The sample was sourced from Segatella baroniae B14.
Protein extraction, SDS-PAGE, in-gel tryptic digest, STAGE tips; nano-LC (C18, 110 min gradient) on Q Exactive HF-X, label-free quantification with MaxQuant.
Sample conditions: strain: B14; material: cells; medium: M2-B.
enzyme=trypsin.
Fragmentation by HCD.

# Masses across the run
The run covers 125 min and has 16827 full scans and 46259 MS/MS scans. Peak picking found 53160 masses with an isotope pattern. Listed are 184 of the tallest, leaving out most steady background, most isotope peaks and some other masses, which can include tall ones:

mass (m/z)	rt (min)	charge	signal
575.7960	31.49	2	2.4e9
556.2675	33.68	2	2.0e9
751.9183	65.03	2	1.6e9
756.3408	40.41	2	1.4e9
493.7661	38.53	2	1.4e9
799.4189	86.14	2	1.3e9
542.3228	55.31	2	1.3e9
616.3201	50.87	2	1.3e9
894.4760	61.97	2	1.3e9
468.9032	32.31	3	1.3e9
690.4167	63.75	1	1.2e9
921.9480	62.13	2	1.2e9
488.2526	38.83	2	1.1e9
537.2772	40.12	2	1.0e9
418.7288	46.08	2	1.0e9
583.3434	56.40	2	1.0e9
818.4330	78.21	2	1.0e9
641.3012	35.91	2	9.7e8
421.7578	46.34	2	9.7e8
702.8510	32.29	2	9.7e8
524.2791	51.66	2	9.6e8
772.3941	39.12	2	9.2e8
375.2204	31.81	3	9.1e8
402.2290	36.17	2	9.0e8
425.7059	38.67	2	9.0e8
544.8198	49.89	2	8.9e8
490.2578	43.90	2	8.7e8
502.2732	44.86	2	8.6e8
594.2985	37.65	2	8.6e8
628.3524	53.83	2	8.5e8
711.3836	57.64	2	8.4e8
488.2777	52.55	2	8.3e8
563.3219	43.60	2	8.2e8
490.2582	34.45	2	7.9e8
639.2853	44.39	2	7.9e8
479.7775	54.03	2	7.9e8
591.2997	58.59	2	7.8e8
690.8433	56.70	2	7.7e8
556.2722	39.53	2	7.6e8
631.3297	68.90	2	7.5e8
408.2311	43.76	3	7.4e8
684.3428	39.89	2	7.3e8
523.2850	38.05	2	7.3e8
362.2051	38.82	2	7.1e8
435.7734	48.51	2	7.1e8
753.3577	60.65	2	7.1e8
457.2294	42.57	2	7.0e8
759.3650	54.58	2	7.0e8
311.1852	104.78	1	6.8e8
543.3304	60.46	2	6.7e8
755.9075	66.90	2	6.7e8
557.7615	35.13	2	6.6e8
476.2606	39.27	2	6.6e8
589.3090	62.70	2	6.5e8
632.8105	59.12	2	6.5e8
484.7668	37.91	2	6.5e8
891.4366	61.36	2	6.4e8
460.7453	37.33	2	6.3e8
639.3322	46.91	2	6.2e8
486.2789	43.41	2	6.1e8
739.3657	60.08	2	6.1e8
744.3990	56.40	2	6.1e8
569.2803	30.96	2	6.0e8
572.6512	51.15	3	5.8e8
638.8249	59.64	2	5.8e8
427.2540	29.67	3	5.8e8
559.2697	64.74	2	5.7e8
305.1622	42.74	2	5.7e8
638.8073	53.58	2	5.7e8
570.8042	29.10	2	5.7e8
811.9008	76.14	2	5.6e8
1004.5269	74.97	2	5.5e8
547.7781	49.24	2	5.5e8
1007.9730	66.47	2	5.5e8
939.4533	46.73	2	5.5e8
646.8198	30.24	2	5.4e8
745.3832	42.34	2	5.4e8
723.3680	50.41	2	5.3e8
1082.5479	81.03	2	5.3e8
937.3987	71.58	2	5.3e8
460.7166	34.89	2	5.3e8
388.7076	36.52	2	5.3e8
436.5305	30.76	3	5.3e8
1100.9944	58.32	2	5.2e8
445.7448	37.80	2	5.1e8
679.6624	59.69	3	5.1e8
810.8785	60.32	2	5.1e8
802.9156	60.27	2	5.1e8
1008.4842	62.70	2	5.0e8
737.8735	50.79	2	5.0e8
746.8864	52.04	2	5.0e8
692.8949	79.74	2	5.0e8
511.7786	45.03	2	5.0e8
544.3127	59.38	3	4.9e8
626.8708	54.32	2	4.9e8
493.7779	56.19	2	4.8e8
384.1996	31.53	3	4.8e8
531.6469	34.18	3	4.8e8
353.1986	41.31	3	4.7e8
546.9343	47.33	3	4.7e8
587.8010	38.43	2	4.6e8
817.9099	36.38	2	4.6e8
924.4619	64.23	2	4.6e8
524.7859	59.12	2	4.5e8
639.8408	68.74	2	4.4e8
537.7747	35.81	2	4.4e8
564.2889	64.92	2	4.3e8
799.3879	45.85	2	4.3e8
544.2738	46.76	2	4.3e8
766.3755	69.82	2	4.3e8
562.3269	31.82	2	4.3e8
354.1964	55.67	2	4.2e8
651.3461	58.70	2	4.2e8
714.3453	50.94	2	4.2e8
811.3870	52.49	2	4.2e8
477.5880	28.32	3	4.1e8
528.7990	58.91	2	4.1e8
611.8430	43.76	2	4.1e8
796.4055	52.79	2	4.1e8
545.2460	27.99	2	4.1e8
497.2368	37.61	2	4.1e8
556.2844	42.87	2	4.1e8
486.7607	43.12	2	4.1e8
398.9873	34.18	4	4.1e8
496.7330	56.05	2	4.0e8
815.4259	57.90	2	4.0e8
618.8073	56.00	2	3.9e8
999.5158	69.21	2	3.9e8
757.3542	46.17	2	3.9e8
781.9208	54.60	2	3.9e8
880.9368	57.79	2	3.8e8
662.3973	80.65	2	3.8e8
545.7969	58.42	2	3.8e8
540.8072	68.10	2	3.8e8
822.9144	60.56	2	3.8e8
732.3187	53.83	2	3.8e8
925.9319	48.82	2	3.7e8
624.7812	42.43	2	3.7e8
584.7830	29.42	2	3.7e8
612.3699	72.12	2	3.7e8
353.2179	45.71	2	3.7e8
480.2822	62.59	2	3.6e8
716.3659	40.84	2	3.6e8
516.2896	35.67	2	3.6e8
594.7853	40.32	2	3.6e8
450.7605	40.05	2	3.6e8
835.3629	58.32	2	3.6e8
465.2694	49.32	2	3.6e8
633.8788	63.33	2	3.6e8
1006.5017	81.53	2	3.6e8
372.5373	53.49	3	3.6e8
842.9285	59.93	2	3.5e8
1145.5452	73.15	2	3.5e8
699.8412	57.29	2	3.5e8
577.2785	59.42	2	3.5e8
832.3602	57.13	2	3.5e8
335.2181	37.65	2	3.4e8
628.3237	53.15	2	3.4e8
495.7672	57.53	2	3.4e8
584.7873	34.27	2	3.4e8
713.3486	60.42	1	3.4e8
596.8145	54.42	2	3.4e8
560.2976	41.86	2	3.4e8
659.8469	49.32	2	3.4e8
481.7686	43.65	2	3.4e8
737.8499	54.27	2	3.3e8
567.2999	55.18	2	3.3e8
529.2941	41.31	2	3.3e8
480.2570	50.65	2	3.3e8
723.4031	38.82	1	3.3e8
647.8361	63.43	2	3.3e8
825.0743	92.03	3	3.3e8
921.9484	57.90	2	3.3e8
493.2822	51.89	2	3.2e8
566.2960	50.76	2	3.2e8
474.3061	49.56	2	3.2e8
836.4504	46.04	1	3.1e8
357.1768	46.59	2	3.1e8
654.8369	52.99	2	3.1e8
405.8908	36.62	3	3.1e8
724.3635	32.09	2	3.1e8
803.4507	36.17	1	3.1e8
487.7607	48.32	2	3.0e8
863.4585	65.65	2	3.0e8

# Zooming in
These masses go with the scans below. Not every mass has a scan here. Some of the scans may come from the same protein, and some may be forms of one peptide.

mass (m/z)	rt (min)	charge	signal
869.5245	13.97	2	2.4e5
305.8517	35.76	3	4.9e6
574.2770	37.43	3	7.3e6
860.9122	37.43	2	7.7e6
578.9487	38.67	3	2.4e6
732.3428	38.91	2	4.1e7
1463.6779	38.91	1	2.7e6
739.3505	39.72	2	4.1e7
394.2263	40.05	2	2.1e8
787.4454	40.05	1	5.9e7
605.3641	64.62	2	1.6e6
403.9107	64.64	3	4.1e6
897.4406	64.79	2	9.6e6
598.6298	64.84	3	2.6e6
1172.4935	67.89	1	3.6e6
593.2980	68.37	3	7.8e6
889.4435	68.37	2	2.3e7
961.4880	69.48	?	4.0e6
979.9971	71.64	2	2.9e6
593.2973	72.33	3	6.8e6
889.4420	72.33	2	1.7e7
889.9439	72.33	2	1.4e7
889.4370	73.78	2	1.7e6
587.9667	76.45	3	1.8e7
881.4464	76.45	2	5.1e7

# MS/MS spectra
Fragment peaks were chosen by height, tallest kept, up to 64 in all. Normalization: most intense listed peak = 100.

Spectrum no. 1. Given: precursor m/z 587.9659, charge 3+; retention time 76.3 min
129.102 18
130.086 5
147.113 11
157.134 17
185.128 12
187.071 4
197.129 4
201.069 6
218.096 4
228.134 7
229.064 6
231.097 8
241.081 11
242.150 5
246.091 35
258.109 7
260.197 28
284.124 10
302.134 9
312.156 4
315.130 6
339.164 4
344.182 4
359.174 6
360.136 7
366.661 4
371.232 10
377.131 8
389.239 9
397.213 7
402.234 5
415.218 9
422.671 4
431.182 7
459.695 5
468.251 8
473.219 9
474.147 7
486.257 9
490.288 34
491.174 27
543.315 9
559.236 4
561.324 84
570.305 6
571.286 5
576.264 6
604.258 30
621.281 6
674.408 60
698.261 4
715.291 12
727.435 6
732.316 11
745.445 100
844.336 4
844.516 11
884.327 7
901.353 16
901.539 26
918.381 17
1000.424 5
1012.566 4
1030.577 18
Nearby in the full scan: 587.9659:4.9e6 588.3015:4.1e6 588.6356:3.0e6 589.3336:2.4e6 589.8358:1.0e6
Match: MNMNLQEGVALATELK, 99%
Source protein: Triosephosphate isomerase (tpiA_2, D8DVS6, Segatella baroniae)
Annotation: y7 (745.445); y5 (561.324); y6 (674.408); b2 (246.091); y4 (490.288); b5 (604.258); y2 (260.197); b4 (491.174); y9 (901.539); y1-H2O (129.102); y10 (1030.577); int AL-CO (157.134); b8 (918.381); b8-NH3 (901.353); b6-NH3 (715.291); int AL (185.128); b6 (732.316); y8 (844.516); y1 (147.113); y3-H2O (371.232); int ATE-H2O (284.124); y5-H2O (543.315); int NMNL (473.219); int LATE (415.218); int ATE (302.134); y3 (389.239); b3 (377.131); int TE (231.097); int NMN (360.136); b4-NH3 (474.147); int NL (228.134); int QE (258.109); int MNL (359.174); int QEG (315.130); y7-H2O (727.435); b2-NH3 (229.064); a5 (576.264); y1-NH3 (130.086); int LQ (242.150); b9-NH3 (1000.424); y10-H2O (1012.566); int EG (187.071); a2 (218.096); int TEL (344.182); b7-NH3 (844.336)

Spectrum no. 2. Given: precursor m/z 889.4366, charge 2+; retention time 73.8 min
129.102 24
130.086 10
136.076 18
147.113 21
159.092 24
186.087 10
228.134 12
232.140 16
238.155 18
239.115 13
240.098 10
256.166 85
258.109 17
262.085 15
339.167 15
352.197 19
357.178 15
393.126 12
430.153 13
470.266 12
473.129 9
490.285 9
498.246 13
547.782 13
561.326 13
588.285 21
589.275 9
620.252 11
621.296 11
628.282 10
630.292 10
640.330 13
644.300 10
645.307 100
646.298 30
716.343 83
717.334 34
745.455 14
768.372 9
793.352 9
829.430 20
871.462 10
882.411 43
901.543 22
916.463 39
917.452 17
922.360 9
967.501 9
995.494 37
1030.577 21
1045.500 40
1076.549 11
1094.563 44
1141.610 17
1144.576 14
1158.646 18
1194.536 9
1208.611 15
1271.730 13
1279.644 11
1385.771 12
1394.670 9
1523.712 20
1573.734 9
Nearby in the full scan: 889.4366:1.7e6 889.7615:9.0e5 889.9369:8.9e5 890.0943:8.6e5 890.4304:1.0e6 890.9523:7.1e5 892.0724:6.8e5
Against scan 1, this peptide measures about 15.98 Da heavier. Shared peaks include scan 1's y1, y4, y5, y7, y9 and y10. Shifted by that mass: that scan's b5 to 620.252.
Match: M[Oxidation]NMNLQEGVALATELK, 70%; alternatively MNM[Oxidation]NLQEGVALATELK, 20%
The peaks do not settle the modification site.
Source protein: Triosephosphate isomerase (tpiA_2, D8DVS6, Segatella baroniae)
Annotation (first sequence): y1-H2O (129.102); y9 (901.543); y1 (147.113); y10 (1030.577); y11 (1158.646); y11-NH3 (1141.610); b2 (262.085); y7 (745.455); y5 (561.326); y12 (1271.730); y13 (1385.771); b3 (393.126); b5 (620.252); y1-NH3 (130.086); y4 (490.285)

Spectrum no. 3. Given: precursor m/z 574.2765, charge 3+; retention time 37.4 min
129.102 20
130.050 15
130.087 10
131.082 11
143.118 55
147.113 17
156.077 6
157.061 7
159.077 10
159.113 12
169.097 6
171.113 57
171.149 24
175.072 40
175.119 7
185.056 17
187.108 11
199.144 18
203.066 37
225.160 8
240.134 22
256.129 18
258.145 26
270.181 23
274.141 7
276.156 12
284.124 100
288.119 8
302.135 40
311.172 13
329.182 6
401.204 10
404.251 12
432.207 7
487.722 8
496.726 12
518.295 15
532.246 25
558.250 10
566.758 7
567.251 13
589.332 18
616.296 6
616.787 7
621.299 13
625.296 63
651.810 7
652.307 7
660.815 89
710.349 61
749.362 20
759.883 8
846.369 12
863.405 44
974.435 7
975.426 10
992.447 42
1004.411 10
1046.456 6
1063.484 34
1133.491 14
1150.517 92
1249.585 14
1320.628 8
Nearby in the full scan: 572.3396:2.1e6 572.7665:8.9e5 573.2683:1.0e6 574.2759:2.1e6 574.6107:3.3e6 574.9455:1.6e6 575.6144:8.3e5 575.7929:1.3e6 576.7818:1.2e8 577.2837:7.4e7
Match: DSVVAVSAENC[Carbamidomethyl]ANKEK, 99%
Source protein: Triosephosphate isomerase (tpiA_2, D8DVS6, Segatella baroniae)
Annotation: b3-H2O (284.124); y10 (1150.517); y12(2+) (660.815); y11(2+) (625.296); y13(2+) (710.349); int VA (171.113); int VA-CO (143.118); y7 (863.405); y8 (992.447); b3 (302.135); a2 (175.072); b2 (203.066); y9 (1063.484); y2-H2O (258.145); y9(2+) (532.246); int VV-CO (171.149); int VVA (270.181); y6 (749.362); y1-H2O (129.102); y5 (589.332); int VV (199.144); b2-H2O (185.056); y1 (147.113); y4 (518.295); y10-NH3 (1133.491); y11 (1249.585); y10-NH3(2+) (567.251); int SV-CO (159.113); y8(2+) (496.726); y2 (276.156); y3 (404.251); int SV (187.108); int SA-CO (131.082); y1-NH3 (130.087); int SA (159.077); b4 (401.204); y8-NH3 (975.426); y12 (1320.628); int SAE (288.119); y8-H2O(2+) (487.722); y14(2+) (759.883); y8-H2O (974.435); y7(2+) (432.207); y10-H2O(2+) (566.758); y12-NH3(2+) (652.307); y11-NH3(2+) (616.787); a3 (274.141); y12-H2O(2+) (651.810); int AVSA (329.182); int SV-H2O (169.097); y11-H2O(2+) (616.296); y9-NH3 (1046.456)

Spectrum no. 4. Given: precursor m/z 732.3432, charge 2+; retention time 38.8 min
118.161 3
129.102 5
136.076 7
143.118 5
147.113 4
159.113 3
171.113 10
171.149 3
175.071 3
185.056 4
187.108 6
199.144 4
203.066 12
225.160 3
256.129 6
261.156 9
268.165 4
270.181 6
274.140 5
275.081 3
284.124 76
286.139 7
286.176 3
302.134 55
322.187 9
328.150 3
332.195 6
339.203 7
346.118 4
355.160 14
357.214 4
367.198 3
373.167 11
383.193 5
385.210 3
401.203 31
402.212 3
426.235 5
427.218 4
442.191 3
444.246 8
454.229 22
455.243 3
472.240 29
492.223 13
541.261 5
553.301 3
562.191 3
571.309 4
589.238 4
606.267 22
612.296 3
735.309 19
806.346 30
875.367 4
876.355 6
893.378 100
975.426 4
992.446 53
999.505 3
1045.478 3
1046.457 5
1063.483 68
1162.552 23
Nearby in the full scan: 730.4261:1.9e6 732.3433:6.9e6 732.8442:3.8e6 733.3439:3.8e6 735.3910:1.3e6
Compared with scan 3, the neutral mass is about 257.14 Da lighter. The peaks in common include scan 3's b2, b3, b4 and y1. Shifted by that mass: that scan's y4 to 261.156 (y2 here), y5 to 332.195 (y3 here), y6 to 492.223 (y4 here), y7 to 606.267 (y5 here), y8 to 735.309 (y6 here).
Match: DSVVAVSAENC[Carbamidomethyl]ANK, 99%
Source protein: Triosephosphate isomerase (tpiA_2, D8DVS6, Segatella baroniae)
Annotation: y8 (893.378); b3-H2O (284.124); y10 (1063.483); b3 (302.134); y9 (992.446); b4 (401.203); y7 (806.346); b5 (472.240); y11 (1162.552); y5 (606.267); b5-H2O (454.229); y6 (735.309); y4 (492.223); b2 (203.066); int VA (171.113); y2 (261.156); a5 (444.246); y8-NH3 (876.355); int VVA (270.181); y3 (332.195); int SV (187.108); int VA-CO (143.118); b4-H2O (383.193); y1-H2O (129.102); a3 (274.140); y10-NH3 (1046.457); y8-H2O (875.367); int VV (199.144); int NC[Carbamidomethyl]A (346.118); b2-H2O (185.056); y1 (147.113); y9-NH3 (975.426); int SVV-H2O (268.165); int SVVA (357.214); y5-NH3 (589.238); b6 (571.309); int VV-CO (171.149); b6-H2O (553.301); y10-H2O (1045.478); int NC[Carbamidomethyl] (275.081); int SV-CO (159.113); a2 (175.071); int SVV (286.176)

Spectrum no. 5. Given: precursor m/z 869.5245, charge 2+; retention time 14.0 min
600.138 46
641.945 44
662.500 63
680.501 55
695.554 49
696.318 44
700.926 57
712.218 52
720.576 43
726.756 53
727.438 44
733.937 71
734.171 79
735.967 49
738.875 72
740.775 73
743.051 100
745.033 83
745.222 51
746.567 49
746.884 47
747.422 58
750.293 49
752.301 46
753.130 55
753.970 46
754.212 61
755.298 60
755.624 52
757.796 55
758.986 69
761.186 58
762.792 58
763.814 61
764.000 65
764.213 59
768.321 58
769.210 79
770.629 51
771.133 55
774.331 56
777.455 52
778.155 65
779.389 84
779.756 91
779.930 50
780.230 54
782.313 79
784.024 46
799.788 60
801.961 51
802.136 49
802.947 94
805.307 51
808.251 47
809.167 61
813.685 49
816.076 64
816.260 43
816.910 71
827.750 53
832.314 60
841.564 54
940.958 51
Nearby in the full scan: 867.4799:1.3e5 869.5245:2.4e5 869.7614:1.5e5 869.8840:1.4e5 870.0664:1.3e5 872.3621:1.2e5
Match: none found

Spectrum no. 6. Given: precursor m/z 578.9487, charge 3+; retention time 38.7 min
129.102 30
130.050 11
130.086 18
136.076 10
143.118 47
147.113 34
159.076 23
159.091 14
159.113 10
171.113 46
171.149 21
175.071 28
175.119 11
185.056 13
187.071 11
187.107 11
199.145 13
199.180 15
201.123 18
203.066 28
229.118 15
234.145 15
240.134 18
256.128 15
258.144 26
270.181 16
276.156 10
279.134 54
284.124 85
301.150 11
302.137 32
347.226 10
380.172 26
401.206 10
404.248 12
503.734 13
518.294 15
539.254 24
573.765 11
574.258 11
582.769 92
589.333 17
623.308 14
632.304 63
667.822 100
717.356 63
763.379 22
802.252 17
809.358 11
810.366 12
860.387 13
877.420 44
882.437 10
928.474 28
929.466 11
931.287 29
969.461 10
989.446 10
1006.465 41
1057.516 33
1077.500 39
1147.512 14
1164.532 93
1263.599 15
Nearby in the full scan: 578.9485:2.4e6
Compared with scan 3, this peptide measures about 14.02 Da heavier. Shared peaks include that scan's b2, b3, b4, y1, y2, y3, y4 and y5. Moved by the same mass, divided by the ion's charge: that scan's y6 to 763.379, y7 to 877.420, y8 to 1006.465, y8(2+) to 503.734, y9 to 1077.500.
Match: DSVVAVSAENC[Propionamide]ANKEK, 90%
Source protein: Triosephosphate isomerase (tpiA_2, D8DVS6, Segatella baroniae)
Annotation: y12(2+) (667.822); y10 (1164.532); y10(2+) (582.769); b3-H2O (284.124); y13(2+) (717.356); y11(2+) (632.304); int VA-CO (143.118); int VA (171.113); y7 (877.420); y8 (1006.465); y9 (1077.500); y1 (147.113); b3 (302.137); y1-H2O (129.102); b2 (203.066); a2 (175.071); y2-H2O (258.144); y9(2+) (539.254); int SA (159.076); y6 (763.379); int VV-CO (171.149); y1-NH3 (130.086); y5 (589.333); int VVA (270.181); y4 (518.294); y11 (1263.599); y10-NH3 (1147.512); y8(2+) (503.734); int VV (199.145); y7-NH3 (860.387); b2-H2O (185.056); y3 (404.248); int SV (187.107); y10-H2O(2+) (573.765); y10-NH3(2+) (574.258); b4 (401.206); int SV-CO (159.113); y2 (276.156)

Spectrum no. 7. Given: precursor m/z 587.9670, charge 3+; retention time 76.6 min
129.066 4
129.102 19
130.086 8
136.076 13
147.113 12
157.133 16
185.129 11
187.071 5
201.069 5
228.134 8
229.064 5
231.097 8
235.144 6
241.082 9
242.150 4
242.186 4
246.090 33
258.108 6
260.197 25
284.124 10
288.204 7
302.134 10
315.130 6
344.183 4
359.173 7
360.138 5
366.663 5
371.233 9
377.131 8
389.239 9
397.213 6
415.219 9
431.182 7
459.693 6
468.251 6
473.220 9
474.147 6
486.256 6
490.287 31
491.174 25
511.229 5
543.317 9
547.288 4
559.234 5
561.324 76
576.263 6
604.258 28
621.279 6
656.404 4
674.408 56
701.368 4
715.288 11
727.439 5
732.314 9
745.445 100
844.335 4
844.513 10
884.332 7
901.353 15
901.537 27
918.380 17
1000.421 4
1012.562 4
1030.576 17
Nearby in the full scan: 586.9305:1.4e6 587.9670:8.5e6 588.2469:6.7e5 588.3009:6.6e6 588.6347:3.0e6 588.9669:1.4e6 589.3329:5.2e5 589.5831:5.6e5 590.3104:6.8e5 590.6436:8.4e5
The same precursor as scan 1 and at about the same time. Recurring here: that scan's y3, y4, y5, y6, y7, y8, y9 and y10.
Match: MNMNLQEGVALATELK, 99%
Source protein: Triosephosphate isomerase (tpiA_2, D8DVS6, Segatella baroniae)
Annotation: y7 (745.445); y5 (561.324); y6 (674.408); b2 (246.090); y4 (490.287); b5 (604.258); y9 (901.537); y2 (260.197); b4 (491.174); y1-H2O (129.102); y10 (1030.576); b8 (918.380); int AL-CO (157.133); b8-NH3 (901.353); y1 (147.113); int AL (185.129); b6-NH3 (715.288); int ATE (302.134); y8 (844.513); int ATE-H2O (284.124); int NMNL (473.220); y5-H2O (543.317); int LATE (415.219); y3-H2O (371.233); y3 (389.239); b6 (732.314); int TE (231.097); b3 (377.131); int NL (228.134); y1-NH3 (130.086); int MNL (359.173); b4-NH3 (474.147); int QE (258.108); a5 (576.263); int QEG (315.130); int EG (187.071); y7-H2O (727.439); b2-NH3 (229.064); b9-NH3 (1000.421); y2-H2O (242.186); b7-NH3 (844.335); y10-H2O (1012.562); int TEL (344.183); y6-H2O (656.404); int LQ (242.150)

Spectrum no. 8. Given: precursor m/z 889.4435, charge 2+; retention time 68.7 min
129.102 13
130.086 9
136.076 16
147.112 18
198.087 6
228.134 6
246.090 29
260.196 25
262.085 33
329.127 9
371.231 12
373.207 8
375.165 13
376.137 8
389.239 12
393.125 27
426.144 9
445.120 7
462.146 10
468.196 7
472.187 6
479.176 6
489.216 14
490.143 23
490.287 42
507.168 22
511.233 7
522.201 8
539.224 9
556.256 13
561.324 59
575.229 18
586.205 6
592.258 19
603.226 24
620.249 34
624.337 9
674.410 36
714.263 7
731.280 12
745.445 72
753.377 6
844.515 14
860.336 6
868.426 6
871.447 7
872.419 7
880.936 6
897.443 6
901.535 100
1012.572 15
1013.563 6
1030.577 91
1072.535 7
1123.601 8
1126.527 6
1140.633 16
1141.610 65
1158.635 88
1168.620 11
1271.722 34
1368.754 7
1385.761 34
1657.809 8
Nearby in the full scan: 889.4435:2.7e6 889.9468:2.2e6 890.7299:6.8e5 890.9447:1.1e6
Compared with scan 7, this peptide measures about 15.99 Da heavier. Shared peaks include scan 7's y3, y4, y5, y6, y7, y8, y9 and y10. Shifted by that mass: scan 7's b3 to 393.125, b4 to 507.168, b5 to 620.249.
Match: MNM[Oxidation]NLQEGVALATELK, 65%; alternatively M[Oxidation]NMNLQEGVALATELK, 30%
The peaks do not settle the modification site.
Source protein: Triosephosphate isomerase (tpiA_2, D8DVS6, Segatella baroniae)
Annotation (first sequence): y9 (901.535); y10 (1030.577); y11 (1158.635); y7 (745.445); y11-NH3 (1141.610); y5 (561.324); y4 (490.287); y6 (674.410); b5 (620.249); y12 (1271.722); y13 (1385.761); int NM[Oxidation] (262.085); b2 (246.090); b3 (393.125); y2 (260.196); b5-NH3 (603.226); b4-NH3 (490.143); b4 (507.168); a5 (592.258); y1 (147.112); y11-H2O (1140.633); y10-H2O (1012.572); y8 (844.515); y1-H2O (129.102); b5-CH4SO (556.256); b6-NH3 (731.280); y3-H2O (371.231); y3 (389.239); b3-CH4SO (329.127); y1-NH3 (130.086); precursor-NH3(2+) (880.936); a4 (479.176); int NL (228.134)

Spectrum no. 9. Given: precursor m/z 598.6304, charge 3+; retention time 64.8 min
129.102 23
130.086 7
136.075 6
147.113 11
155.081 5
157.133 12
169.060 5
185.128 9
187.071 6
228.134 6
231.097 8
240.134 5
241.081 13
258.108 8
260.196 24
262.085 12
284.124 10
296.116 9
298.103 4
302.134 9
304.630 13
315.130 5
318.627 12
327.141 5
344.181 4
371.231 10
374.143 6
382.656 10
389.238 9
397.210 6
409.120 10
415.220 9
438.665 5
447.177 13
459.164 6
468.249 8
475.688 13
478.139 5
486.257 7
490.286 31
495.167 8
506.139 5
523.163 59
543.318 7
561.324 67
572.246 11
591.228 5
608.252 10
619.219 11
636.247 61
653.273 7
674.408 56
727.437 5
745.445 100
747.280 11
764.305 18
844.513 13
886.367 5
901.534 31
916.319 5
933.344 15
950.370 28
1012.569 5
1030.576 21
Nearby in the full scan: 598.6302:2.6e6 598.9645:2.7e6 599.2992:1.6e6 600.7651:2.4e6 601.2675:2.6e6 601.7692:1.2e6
Against scan 7, the neutral mass is about 31.99 Da heavier. Recurring here: that scan's y3, y4, y5, y6, y7, y8, y9 and y10. Moved by the same mass: scan 7's b3 to 409.120, b4 to 523.163, b5 to 636.247, b6 to 764.305, b8 to 950.370.
Match: M[Oxidation]NM[Oxidation]NLQEGVALATELK, 99%
Source protein: Triosephosphate isomerase (tpiA_2, D8DVS6, Segatella baroniae)
Annotation: y7 (745.445); y5 (561.324); b5 (636.247); b4 (523.163); y6 (674.408); y9 (901.534); y4 (490.286); b8 (950.370); y2 (260.196); y1-H2O (129.102); y10 (1030.576); b6 (764.305); b8-NH3 (933.344); y8 (844.513); int AL-CO (157.133); b2 (262.085); y1 (147.113); b5-CH4SO (572.246); b6-NH3 (747.280); b5-NH3 (619.219); b3 (409.120); a5 (608.252); y3-H2O (371.231); int ATE-H2O (284.124); int LATE (415.220); y3 (389.238); int ATE (302.134); int AL (185.128); int QE (258.108); a4 (495.167); int TE (231.097); y1-NH3 (130.086); y5-H2O (543.318); int NL (228.134); int EG (187.071); b4-CH4SO (459.164); y10-H2O (1012.569); b4-NH3 (506.139); int QEG (315.130); b8-CH4SO (886.367); int EG-H2O (169.060); y7-H2O (727.437); int TEL (344.181)

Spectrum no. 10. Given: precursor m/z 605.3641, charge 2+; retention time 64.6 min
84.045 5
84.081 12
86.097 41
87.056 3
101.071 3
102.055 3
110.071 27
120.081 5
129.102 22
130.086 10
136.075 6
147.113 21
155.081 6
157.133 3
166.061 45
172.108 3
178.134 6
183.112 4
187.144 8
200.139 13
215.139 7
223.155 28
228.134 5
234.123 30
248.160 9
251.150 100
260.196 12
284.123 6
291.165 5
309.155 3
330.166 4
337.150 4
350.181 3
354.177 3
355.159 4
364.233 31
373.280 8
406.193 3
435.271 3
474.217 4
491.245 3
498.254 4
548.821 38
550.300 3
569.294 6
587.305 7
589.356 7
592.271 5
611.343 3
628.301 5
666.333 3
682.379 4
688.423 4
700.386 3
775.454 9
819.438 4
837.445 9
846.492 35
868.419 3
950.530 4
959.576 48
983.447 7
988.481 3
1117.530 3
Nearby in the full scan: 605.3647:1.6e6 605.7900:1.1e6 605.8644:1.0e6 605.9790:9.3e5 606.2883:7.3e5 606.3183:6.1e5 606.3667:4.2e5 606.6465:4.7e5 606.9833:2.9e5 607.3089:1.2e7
Match: IHLASVSELLK, 99%
Source protein: Triosephosphate isomerase (tpiA_2, D8DVS6, Segatella baroniae)
Annotation: b2 (251.150); y9 (959.576); immonium L/I (86.097); y10(2+) (548.821); y8 (846.492); b3 (364.233); a2 (223.155); immonium H (110.071); y1-H2O (129.102); y1 (147.113); immonium K-NH3 (84.081); y2 (260.196); y1-NH3 (130.086); b8 (837.445); y7 (775.454); y3 (373.280); y5 (589.356); immonium E-H2O (84.045); b9 (950.530); int SEL (330.166); b8-H2O (819.438); y6 (688.423); b4 (435.271); immonium E (102.055)

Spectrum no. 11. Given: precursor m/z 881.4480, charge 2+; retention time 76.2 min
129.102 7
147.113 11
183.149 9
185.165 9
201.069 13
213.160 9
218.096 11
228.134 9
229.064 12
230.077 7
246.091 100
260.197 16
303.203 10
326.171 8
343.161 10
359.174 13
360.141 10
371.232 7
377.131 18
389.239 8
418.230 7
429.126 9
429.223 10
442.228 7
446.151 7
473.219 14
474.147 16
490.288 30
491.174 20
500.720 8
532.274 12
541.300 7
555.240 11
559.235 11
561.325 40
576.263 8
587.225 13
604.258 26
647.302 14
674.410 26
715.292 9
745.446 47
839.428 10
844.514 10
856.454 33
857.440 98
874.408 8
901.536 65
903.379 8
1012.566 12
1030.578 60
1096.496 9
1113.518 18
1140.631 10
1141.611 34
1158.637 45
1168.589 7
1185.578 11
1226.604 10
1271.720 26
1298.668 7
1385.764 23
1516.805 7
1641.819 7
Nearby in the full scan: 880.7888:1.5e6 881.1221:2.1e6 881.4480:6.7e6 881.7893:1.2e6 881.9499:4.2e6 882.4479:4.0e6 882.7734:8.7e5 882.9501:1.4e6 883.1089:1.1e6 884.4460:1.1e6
Same neutral mass as scan 7, at another charge and at about the same time. Recurring here: that scan's y3, y4, y5, y6, y7, y8, y9 and y10.
Match: MNMNLQEGVALATELK, 99%
Source protein: Triosephosphate isomerase (tpiA_2, D8DVS6, Segatella baroniae)
Annotation: b2 (246.091); y9 (901.536); y10 (1030.578); y7 (745.446); y11 (1158.637); y5 (561.325); y11-NH3 (1141.611); y4 (490.288); b5 (604.258); y12 (1271.720); y6 (674.410); y13 (1385.764); b4 (491.174); b3 (377.131); b4-NH3 (474.147); y2 (260.197); int NMNL (473.219); int MNL (359.174); b2-NH3 (229.064); y10-H2O (1012.566); y1 (147.113); a2 (218.096); y8 (844.514); y11-H2O (1140.631); int NL (228.134); b6-NH3 (715.292); y3 (389.239); a5 (576.263); y1-H2O (129.102); y14 (1516.805); y3-H2O (371.232)

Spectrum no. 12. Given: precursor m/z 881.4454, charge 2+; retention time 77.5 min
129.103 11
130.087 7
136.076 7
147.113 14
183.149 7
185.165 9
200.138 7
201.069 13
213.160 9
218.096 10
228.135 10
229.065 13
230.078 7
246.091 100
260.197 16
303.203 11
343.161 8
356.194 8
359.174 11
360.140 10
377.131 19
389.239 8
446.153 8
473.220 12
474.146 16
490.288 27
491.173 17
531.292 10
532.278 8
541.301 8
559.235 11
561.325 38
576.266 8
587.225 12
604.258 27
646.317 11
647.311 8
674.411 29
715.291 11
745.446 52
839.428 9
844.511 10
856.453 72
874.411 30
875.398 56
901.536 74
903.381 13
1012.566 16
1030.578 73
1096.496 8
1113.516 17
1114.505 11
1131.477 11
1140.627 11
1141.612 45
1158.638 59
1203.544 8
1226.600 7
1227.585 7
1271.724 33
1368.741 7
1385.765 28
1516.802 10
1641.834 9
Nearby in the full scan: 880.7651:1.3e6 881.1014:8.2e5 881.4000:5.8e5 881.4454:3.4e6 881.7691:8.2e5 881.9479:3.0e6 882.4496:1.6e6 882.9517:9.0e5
Same neutral mass as scan 1, at another charge. The peaks in common include scan 1's y3, y4, y5, y6, y7, y8, y9 and y10.
Match: MNMNLQEGVALATELK, 99%
Source protein: Triosephosphate isomerase (tpiA_2, D8DVS6, Segatella baroniae)
Annotation: b2 (246.091); y9 (901.536); y10 (1030.578); y11 (1158.638); y7 (745.446); y11-NH3 (1141.612); y5 (561.325); y12 (1271.724); y6 (674.411); y13 (1385.765); y4 (490.288); b5 (604.258); b3 (377.131); b4 (491.173); y10-H2O (1012.566); b4-NH3 (474.146); y2 (260.197); y1 (147.113); b2-NH3 (229.065); int NMNL (473.220); int MNL (359.174); y11-H2O (1140.627); b6-NH3 (715.291); y1-H2O (129.103); a2 (218.096); y8 (844.511); y14 (1516.802); int NL (228.135); y3 (389.239); int NLQ (356.194); a5 (576.266); y13-NH3 (1368.741); y1-NH3 (130.087); int NL-CO (200.138)

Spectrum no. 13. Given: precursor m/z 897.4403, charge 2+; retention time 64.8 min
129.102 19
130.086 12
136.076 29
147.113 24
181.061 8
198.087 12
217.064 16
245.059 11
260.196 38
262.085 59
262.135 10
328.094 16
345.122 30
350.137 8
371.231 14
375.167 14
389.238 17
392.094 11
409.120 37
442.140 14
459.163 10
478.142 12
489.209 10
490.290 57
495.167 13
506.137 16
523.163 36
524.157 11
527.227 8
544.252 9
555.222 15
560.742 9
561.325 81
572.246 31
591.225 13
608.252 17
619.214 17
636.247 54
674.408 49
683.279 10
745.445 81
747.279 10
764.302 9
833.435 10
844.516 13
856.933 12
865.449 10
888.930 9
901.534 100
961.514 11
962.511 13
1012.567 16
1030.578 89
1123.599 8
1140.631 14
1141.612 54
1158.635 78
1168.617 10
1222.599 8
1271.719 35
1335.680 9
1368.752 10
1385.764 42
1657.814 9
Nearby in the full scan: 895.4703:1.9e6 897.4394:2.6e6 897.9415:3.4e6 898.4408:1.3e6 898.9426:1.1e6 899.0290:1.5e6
Same neutral mass as scan 9, at another charge and at about the same time. Recurring here: scan 9's y3, y4, y5, y6, y7, y8, y9 and y10.
Match: M[Oxidation]NM[Oxidation]NLQEGVALATELK, 99%
Source protein: Triosephosphate isomerase (tpiA_2, D8DVS6, Segatella baroniae)
Annotation: y9 (901.534); y10 (1030.578); y7 (745.445); y5 (561.325); y11 (1158.635); b2 (262.085); y4 (490.290); y11-NH3 (1141.612); b5 (636.247); y6 (674.408); y13 (1385.764); y2 (260.196); b3 (409.120); b4 (523.163); y12 (1271.719); b5-CH4SO (572.246); b3-CH4SO (345.122); y1 (147.113); y1-H2O (129.102); y3 (389.238); a5 (608.252); b4-NH3 (506.137); y10-H2O (1012.567); y3-H2O (371.231); int M[Oxidation]NL (375.167); y11-H2O (1140.631); y8 (844.516); a4 (495.167); y1-NH3 (130.086); b2-CH4SO (198.087); b3-NH3 (392.094); b2-NH3 (245.059); b6-NH3 (747.279); b4-CH4SO (459.163); int NM[Oxidation]NL (489.209); precursor-NH3(2+) (888.930); b6 (764.302)

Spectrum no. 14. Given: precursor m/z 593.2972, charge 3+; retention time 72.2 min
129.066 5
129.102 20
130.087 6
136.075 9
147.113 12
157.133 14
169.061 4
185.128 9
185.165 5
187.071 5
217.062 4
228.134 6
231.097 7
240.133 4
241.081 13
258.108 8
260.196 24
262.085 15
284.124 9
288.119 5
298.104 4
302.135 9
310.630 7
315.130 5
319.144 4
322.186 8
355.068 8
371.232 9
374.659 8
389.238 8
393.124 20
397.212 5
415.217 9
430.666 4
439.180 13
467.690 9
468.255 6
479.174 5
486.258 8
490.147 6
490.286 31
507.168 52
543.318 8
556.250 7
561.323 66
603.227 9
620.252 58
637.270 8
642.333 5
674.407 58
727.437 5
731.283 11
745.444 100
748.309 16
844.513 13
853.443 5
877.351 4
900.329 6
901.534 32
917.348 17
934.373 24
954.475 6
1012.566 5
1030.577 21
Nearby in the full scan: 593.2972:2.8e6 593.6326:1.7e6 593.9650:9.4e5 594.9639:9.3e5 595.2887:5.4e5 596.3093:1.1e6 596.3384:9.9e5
Against scan 13, the neutral mass is about 16.00 Da lighter. Shared peaks include that scan's y3, y4, y5, y6, y7, y8, y9 and y10. Moved by the same mass: that scan's b3 to 393.124, b4 to 507.168, b5 to 620.252, b6 to 748.309.
Match: M[Oxidation]NMNLQEGVALATELK, 99%
Source protein: Triosephosphate isomerase (tpiA_2, D8DVS6, Segatella baroniae)
Annotation: y7 (745.444); y5 (561.323); b5 (620.252); y6 (674.407); b4 (507.168); y9 (901.534); y4 (490.286); y2 (260.196); b8 (934.373); y10 (1030.577); y1-H2O (129.102); b3 (393.124); b8-NH3 (917.348); b6 (748.309); b2 (262.085); int AL-CO (157.133); y8 (844.513); y1 (147.113); b6-NH3 (731.283); int AL (185.128); y3-H2O (371.232); int LATE (415.217); int ATE-H2O (284.124); int ATE (302.135); b5-NH3 (603.227); int QE (258.108); y5-H2O (543.318); y3 (389.238); int TE (231.097); b5-CH4SO (556.250); y1-NH3 (130.087); int NL (228.134); int QEG (315.130); y10-H2O (1012.566); a4 (479.174); y7-H2O (727.437); int EG (187.071); b7 (877.351); int EG-H2O (169.061)

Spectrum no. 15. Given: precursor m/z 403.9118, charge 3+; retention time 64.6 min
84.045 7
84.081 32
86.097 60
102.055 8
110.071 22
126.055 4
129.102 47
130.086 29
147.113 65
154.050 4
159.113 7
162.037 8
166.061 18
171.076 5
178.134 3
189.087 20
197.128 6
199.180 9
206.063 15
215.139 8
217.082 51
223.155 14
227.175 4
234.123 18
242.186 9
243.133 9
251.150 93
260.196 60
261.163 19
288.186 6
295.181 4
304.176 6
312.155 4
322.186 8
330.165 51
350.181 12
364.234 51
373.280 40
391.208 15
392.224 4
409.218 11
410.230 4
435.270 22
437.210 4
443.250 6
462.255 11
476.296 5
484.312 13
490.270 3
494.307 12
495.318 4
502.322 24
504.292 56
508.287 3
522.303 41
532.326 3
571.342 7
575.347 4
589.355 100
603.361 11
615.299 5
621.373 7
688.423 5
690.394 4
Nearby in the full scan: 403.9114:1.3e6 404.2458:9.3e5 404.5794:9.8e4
Same neutral mass as scan 10, in a different charge state and at about the same time. Shared peaks include that scan's b2, b3, b4, y1, y2, y3, y5 and y6.
Match: IHLASVSELLK, 99%
Source protein: Triosephosphate isomerase (tpiA_2, D8DVS6, Segatella baroniae)
Annotation: y5 (589.355); b2 (251.150); y1 (147.113); y2 (260.196); immonium L/I (86.097); b5-H2O (504.292); int SEL (330.165); int SE (217.082); b3 (364.234); y1-H2O (129.102); b5 (522.303); y3 (373.280); immonium K-NH3 (84.081); y1-NH3 (130.086); y4 (502.322); b4 (435.270); immonium H (110.071); int SE-CO (189.087); a2 (223.155); y4-H2O (484.312); a5 (494.307); b6-H2O (603.361); int HLAS (409.218); int LL-CO (199.180); y2-H2O (242.186); int EL (243.133); immonium E (102.055); int EL-CO (215.139); int HLA (322.186); b6 (621.373); y5-H2O (571.342); immonium E-H2O (84.045); int SELL (443.250); y6 (688.423); int SEL-H2O (312.155); y5(2+) (295.181); int LL (227.175); b7-H2O (690.394)

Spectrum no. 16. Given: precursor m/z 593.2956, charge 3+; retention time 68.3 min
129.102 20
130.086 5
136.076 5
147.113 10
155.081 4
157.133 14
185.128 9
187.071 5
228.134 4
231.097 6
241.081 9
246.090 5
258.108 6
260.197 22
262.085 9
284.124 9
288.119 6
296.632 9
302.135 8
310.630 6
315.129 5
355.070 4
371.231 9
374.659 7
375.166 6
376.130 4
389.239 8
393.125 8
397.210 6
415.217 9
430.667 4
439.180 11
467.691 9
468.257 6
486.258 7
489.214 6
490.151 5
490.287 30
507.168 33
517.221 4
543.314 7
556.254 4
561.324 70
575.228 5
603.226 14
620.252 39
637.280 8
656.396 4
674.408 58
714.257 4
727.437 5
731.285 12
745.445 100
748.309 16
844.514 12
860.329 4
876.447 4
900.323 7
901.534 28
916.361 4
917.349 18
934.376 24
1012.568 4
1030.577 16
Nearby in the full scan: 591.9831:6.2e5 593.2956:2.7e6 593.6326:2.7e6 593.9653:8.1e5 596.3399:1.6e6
The same precursor as scan 14, but 4 min earlier. Shared peaks include that scan's y3, y4, y5, y6, y7, y8, y9 and y10.
Match: M[Oxidation]NMNLQEGVALATELK, 85%; alternatively MNM[Oxidation]NLQEGVALATELK, 10%
The peaks do not settle the modification site.
Source protein: Triosephosphate isomerase (tpiA_2, D8DVS6, Segatella baroniae)
Annotation (first sequence): y7 (745.445); y5 (561.324); y6 (674.408); b5 (620.252); b4 (507.168); y4 (490.287); y9 (901.534); b8 (934.376); y2 (260.197); y1-H2O (129.102); b8-NH3 (917.349); y10 (1030.577); b6 (748.309); int AL-CO (157.133); b5-NH3 (603.226); y8 (844.514); b6-NH3 (731.285); y1 (147.113); int AL (185.128); int LATE (415.217); int ATE-H2O (284.124); y3-H2O (371.231); b2 (262.085); int ATE (302.135); y3 (389.239); b3 (393.125); y5-H2O (543.314); int TE (231.097); int QE (258.108); int EG (187.071); int QEG (315.129); y1-NH3 (130.086); y7-H2O (727.437); int NM (246.090); b5-CH4SO (556.254); b8-H2O (916.361); int NL (228.134); y10-H2O (1012.568); b7-NH3 (860.329); y6-H2O (656.396)

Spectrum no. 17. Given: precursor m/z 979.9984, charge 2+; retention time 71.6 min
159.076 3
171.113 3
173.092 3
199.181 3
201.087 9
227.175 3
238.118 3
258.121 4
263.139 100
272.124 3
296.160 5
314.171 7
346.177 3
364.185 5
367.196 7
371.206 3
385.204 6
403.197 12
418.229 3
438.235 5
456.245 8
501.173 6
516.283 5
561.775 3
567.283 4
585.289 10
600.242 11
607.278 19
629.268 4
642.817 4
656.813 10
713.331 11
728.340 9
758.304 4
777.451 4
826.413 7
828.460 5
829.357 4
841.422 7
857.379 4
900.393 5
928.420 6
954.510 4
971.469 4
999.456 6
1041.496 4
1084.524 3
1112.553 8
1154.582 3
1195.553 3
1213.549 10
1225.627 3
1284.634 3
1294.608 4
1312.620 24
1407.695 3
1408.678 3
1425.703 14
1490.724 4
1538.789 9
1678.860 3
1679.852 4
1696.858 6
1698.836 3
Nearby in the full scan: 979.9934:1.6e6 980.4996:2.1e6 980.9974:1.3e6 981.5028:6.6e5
Match: EALAAEKPNC[Carbamidomethyl]EVIIGTPF, 99%
Source protein: Triosephosphate isomerase (tpiA_2, D8DVS6, Segatella baroniae)
Annotation: y2 (263.139); b12 (1312.620); b11(2+) (607.278); b13 (1425.703); y4-H2O (403.197); int PNC[Carbamidomethyl]EV (600.242); int PNC[Carbamidomethyl]EVI (713.331); b11 (1213.549); b12(2+) (656.813); b6 (585.289); b14 (1538.789); b2 (201.087); b5 (456.245); b3 (314.171); b4-H2O (367.196); b16 (1696.858); b4 (385.204); int PNC[Carbamidomethyl]E (501.173); b5-H2O (438.235); y3 (364.185); b3-H2O (296.160); y5-H2O (516.283); b16-H2O+i (1679.852); b12-H2O (1294.608); y3-H2O (346.177); b16-H2O (1678.860); int IG (171.113); b13-H2O (1407.695); int II-CO (199.181); int AAE (272.124); int II (227.175); b13-NH3 (1408.678); int GT (159.076); a2 (173.092)

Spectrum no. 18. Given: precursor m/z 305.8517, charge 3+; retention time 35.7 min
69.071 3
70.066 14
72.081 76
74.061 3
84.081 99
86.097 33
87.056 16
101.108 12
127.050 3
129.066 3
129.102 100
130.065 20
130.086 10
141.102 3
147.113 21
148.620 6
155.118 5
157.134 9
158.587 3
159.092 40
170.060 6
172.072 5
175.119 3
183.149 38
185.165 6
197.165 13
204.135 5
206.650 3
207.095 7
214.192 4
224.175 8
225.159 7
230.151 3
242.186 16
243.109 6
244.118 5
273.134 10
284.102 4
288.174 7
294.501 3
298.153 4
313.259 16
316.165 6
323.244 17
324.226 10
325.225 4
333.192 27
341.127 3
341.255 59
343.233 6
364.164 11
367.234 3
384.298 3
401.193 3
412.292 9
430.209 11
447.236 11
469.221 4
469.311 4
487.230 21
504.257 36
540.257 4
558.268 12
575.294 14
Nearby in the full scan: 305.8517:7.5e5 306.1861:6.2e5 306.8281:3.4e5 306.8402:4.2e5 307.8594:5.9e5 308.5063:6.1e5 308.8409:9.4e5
Match: KIVAGNWK, 99%
Source protein: Triosephosphate isomerase (tpiA_2, D8DVS6, Segatella baroniae)
Annotation: y1-H2O (129.102); immonium K-NH3 (84.081); immonium V (72.081); b3 (341.255); immonium W (159.092); y4 (504.257); immonium L/I (86.097); y2 (333.192); y4-NH3 (487.230); y1 (147.113); b3-H2O (323.244); immonium N (87.056); b2 (242.186); a3 (313.259); y5 (575.294); a1 (101.108); y5-NH3 (558.268); y3 (447.236); y3-NH3 (430.209); y1-NH3 (130.086); b3-NH3 (324.226); b4 (412.292); b2-H2O (224.175); b2-NH3 (225.159); int AGN (243.109); y2-NH3 (316.165); y4-NH3(2+) (244.118); int GN (172.072); a2 (214.192); b5 (469.311); y2-NH3(2+) (158.587); b4(2+) (206.650); int AG (129.066); y1(2+) (74.061); a4 (384.298)

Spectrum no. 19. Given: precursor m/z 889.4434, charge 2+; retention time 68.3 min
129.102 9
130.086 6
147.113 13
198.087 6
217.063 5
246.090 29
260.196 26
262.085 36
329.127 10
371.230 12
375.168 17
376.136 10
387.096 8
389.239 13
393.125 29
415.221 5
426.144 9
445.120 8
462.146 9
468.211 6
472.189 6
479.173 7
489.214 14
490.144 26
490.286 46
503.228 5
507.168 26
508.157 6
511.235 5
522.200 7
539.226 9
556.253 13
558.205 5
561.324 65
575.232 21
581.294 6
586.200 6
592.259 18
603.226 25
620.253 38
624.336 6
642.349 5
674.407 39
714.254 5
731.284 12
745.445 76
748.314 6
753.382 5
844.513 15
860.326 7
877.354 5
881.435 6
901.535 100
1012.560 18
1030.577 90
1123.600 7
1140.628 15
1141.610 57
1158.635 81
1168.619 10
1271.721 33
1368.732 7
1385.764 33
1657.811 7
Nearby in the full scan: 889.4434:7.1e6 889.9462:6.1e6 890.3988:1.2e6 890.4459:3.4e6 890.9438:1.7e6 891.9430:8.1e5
Same neutral mass as scan 14, at another charge, but 4 min earlier. Shared peaks include scan 14's y3, y4, y5, y6, y7, y8, y9 and y10.
Match: M[Oxidation]NMNLQEGVALATELK, 65%; alternatively MNM[Oxidation]NLQEGVALATELK, 35%
The peaks do not settle the modification site.
Source protein: Triosephosphate isomerase (tpiA_2, D8DVS6, Segatella baroniae)
Annotation (first sequence): y9 (901.535); y10 (1030.577); y11 (1158.635); y7 (745.445); y5 (561.324); y11-NH3 (1141.610); y4 (490.286); y6 (674.407); b5 (620.253); b2 (262.085); y13 (1385.764); y12 (1271.721); int NM (246.090); b3 (393.125); b4 (507.168); y2 (260.196); b4-NH3 (490.144); b5-NH3 (603.226); a5 (592.259); y10-H2O (1012.560); y11-H2O (1140.628); y8 (844.513); b5-CH4SO (556.253); y1 (147.113); y3 (389.239); y3-H2O (371.230); b6-NH3 (731.284); b3-CH4SO (329.127); y1-H2O (129.102); b7-NH3 (860.326); y13-NH3 (1368.732); a4 (479.173); y1-NH3 (130.086); b2-CH4SO (198.087); b6 (748.314); int LATE (415.221); b7 (877.354)

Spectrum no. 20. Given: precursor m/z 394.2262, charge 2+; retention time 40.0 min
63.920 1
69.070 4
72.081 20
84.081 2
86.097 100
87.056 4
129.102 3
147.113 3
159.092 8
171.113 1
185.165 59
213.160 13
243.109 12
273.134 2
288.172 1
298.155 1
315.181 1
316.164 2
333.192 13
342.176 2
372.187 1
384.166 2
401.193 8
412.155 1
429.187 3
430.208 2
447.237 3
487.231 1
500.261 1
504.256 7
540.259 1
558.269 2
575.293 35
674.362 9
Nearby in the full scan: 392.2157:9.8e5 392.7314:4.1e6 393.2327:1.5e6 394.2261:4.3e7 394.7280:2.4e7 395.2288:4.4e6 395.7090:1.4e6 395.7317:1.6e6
Relative to scan 18, the neutral mass is about 128.10 Da lighter. Shared peaks include scan 18's y1, y2, y3, y4 and y5. Shifted by that mass: that scan's b3 to 213.160 (b2 here).
Match: IVAGNWK, 99%
Source protein: Triosephosphate isomerase (tpiA_2, D8DVS6, Segatella baroniae)
Annotation: immonium L/I (86.097); a2 (185.165); y5 (575.293); immonium V (72.081); y2 (333.192); b2 (213.160); int AGN (243.109); y6 (674.362); immonium W (159.092); y4 (504.256); immonium N (87.056); int AGNW (429.187); y3 (447.237); y1 (147.113); y1-H2O (129.102); y5-NH3 (558.269); y3-NH3 (430.208); immonium K-NH3 (84.081); int VAGN (342.176); y2-NH3 (316.164); y2-H2O (315.181); int VA (171.113); y4-NH3 (487.231)

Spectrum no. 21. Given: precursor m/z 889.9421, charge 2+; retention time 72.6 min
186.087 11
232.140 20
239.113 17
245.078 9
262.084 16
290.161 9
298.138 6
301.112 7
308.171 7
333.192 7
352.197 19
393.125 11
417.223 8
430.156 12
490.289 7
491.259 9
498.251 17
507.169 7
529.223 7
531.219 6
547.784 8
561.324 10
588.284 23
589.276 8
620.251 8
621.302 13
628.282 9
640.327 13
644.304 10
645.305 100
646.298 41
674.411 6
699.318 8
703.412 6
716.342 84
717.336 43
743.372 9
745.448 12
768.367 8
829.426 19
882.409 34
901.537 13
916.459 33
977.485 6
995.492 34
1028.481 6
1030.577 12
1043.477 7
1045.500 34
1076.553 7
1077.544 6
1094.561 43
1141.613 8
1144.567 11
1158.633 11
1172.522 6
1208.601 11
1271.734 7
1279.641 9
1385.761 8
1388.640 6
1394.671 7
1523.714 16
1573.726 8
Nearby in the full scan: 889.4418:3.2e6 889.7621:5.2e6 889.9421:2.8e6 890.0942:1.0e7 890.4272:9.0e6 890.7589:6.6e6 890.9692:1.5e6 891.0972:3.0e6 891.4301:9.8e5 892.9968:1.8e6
Match: M[Oxidation]NMNLQEGVALATELK selected as M+1, 80%; alternatively MNM[Oxidation]NLQEGVALATELK selected as M+1, 10%
The peaks do not settle the modification site.
Source protein: Triosephosphate isomerase (tpiA_2, D8DVS6, Segatella baroniae)
Annotation (first sequence): b2 (262.084); y9 (901.537); y10 (1030.577); y7 (745.448); b3 (393.125); y11 (1158.633); y5 (561.324); b5 (620.251); y11-NH3 (1141.613); y13 (1385.761); y4 (490.289); y12 (1271.734); b4 (507.169); y6 (674.411)

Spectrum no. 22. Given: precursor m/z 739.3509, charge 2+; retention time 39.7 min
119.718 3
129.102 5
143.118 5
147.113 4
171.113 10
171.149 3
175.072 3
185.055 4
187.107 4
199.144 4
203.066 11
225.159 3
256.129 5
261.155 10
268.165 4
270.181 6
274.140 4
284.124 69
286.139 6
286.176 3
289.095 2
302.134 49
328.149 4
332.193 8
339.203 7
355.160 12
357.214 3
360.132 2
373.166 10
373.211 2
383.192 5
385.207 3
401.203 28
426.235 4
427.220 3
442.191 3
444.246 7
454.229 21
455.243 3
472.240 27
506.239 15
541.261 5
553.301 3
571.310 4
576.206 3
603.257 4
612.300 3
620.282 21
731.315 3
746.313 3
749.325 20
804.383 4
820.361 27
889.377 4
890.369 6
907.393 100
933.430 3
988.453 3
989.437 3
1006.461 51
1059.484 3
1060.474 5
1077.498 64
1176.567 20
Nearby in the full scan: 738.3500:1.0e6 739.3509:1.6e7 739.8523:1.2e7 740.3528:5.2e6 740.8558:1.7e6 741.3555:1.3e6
Relative to scan 4, this peptide measures about 14.02 Da heavier. Shared peaks include that scan's b2, b3, b4, b5, b6, y1, y2 and y3. Shifted by that mass: scan 4's y4 to 506.239, y5 to 620.282, y6 to 749.325, y7 to 820.361, y8 to 907.393.
Match: DSVVAVSAENC[Propionamide]ANK, 90%
Source protein: Triosephosphate isomerase (tpiA_2, D8DVS6, Segatella baroniae)
Annotation: y8 (907.393); b3-H2O (284.124); y10 (1077.498); y9 (1006.461); b3 (302.134); b4 (401.203); y7 (820.361); b5 (472.240); b5-H2O (454.229); y5 (620.282); y11 (1176.567); y6 (749.325); y4 (506.239); b2 (203.066); int VA (171.113); y2 (261.155); y3 (332.193); a5 (444.246); y8-NH3 (890.369); int VVA (270.181); b4-H2O (383.192); y10-NH3 (1060.474); int VA-CO (143.118); y1-H2O (129.102); a3 (274.140); int SV (187.107); y5-NH3 (603.257); b6 (571.310); int SVV-H2O (268.165); y1 (147.113); int VV (199.144); y8-H2O (889.377); b2-H2O (185.055); b6-H2O (553.301); y9-NH3 (989.437); int SVVA (357.214); y6-H2O (731.315); int VV-CO (171.149); int SVV (286.176); y9-H2O (988.453); a2 (175.072); y10-H2O (1059.484); int NC[Propionamide]A (360.132); int NC[Propionamide] (289.095); a4 (373.211)

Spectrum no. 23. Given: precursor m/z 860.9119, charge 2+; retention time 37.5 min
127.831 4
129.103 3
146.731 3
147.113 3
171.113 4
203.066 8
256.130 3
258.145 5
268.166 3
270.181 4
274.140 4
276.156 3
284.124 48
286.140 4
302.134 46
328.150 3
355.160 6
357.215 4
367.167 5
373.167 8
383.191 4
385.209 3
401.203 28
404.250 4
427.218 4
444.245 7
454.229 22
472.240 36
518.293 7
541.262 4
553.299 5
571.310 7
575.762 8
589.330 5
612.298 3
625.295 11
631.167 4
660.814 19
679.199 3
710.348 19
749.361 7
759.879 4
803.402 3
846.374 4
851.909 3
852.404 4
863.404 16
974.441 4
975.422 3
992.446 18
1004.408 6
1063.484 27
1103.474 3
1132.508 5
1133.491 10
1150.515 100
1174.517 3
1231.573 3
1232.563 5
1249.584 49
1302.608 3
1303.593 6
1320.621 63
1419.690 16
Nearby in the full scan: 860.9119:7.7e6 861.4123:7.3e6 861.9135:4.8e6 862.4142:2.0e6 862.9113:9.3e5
Same neutral mass as scan 3, at another charge and at about the same time. The peaks in common include scan 3's y9, y10, y11, y11(2+), y12, y12(2+), y13(2+) and y14(2+).
Match: DSVVAVSAENC[Carbamidomethyl]ANKEK, 99%
Source protein: Triosephosphate isomerase (tpiA_2, D8DVS6, Segatella baroniae)
Annotation: y10 (1150.515); y12 (1320.621); y11 (1249.584); b3-H2O (284.124); b3 (302.134); b5 (472.240); b4 (401.203); y9 (1063.484); b5-H2O (454.229); y13(2+) (710.348); y12(2+) (660.814); y8 (992.446); y7 (863.404); y13 (1419.690); y11(2+) (625.295); y10-NH3 (1133.491); b2 (203.066); y10(2+) (575.762); a5 (444.245); y4 (518.293); b6 (571.310); y6 (749.361); y12-NH3 (1303.593); y5 (589.330); b6-H2O (553.299); y11-NH3 (1232.563); y2-H2O (258.145); y3 (404.250); int VA (171.113); precursor-NH3(2+) (852.404); int VVA (270.181); a3 (274.140); y7-NH3 (846.374); y14(2+) (759.879); y8-H2O (974.441); b4-H2O (383.191); int SVVA (357.215); precursor-H2O(2+) (851.909); y2 (276.156); y15(2+) (803.402); y12-H2O (1302.608); y11-H2O (1231.573); y1-H2O (129.103); y8-NH3 (975.422); y1 (147.113)

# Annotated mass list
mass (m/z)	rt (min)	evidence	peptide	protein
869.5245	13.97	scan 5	unknown	-
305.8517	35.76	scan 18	KIVAGNWK	Triosephosphate isomerase (D8DVS6)
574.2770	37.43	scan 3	DSVVAVSAENC[Carbamidomethyl]ANKEK	Triosephosphate isomerase (D8DVS6)
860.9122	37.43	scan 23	DSVVAVSAENC[Carbamidomethyl]ANKEK	Triosephosphate isomerase (D8DVS6)
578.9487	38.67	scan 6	DSVVAVSAENC[Propionamide]ANKEK	Triosephosphate isomerase (D8DVS6)
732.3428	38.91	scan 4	DSVVAVSAENC[Carbamidomethyl]ANK	Triosephosphate isomerase (D8DVS6)
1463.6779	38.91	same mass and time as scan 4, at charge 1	DSVVAVSAENC[Carbamidomethyl]ANK	Triosephosphate isomerase (D8DVS6)
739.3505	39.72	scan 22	DSVVAVSAENC[Propionamide]ANK	Triosephosphate isomerase (D8DVS6)
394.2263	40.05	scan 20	IVAGNWK	Triosephosphate isomerase (D8DVS6)
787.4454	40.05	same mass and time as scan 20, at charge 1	IVAGNWK	Triosephosphate isomerase (D8DVS6)
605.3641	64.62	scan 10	IHLASVSELLK	Triosephosphate isomerase (D8DVS6)
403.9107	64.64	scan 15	IHLASVSELLK	Triosephosphate isomerase (D8DVS6)
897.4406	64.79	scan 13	M[Oxidation]NM[Oxidation]NLQEGVALATELK	Triosephosphate isomerase (D8DVS6)
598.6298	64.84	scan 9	M[Oxidation]NM[Oxidation]NLQEGVALATELK	Triosephosphate isomerase (D8DVS6)
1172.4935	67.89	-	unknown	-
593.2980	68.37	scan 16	M[Oxidation]NMNLQEGVALATELK (site uncertain)	Triosephosphate isomerase (D8DVS6)
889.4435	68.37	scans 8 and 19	MNM[Oxidation]NLQEGVALATELK (site uncertain)	Triosephosphate isomerase (D8DVS6)
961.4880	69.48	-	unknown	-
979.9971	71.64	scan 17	EALAAEKPNC[Carbamidomethyl]EVIIGTPF	Triosephosphate isomerase (D8DVS6)
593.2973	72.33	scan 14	M[Oxidation]NMNLQEGVALATELK	Triosephosphate isomerase (D8DVS6)
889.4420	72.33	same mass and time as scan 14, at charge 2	M[Oxidation]NMNLQEGVALATELK	Triosephosphate isomerase (D8DVS6)
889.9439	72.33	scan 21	M[Oxidation]NMNLQEGVALATELK selected as M+1 (site uncertain)	Triosephosphate isomerase (D8DVS6)
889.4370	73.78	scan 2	M[Oxidation]NMNLQEGVALATELK (site uncertain)	Triosephosphate isomerase (D8DVS6)
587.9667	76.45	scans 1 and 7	MNMNLQEGVALATELK	Triosephosphate isomerase (D8DVS6)
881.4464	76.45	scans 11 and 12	MNMNLQEGVALATELK	Triosephosphate isomerase (D8DVS6)

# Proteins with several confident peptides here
- Scans 1, 2, 3, 4, 6, 7, 8, 9, 10, 11, 12, 13, 14, 15, 16, 17, 18, 19, 20, 21, 22 and 23: 7 peptides of Triosephosphate isomerase (tpiA_2, D8DVS6, Segatella baroniae). These scans cover residues 4-72 of its 252 residues.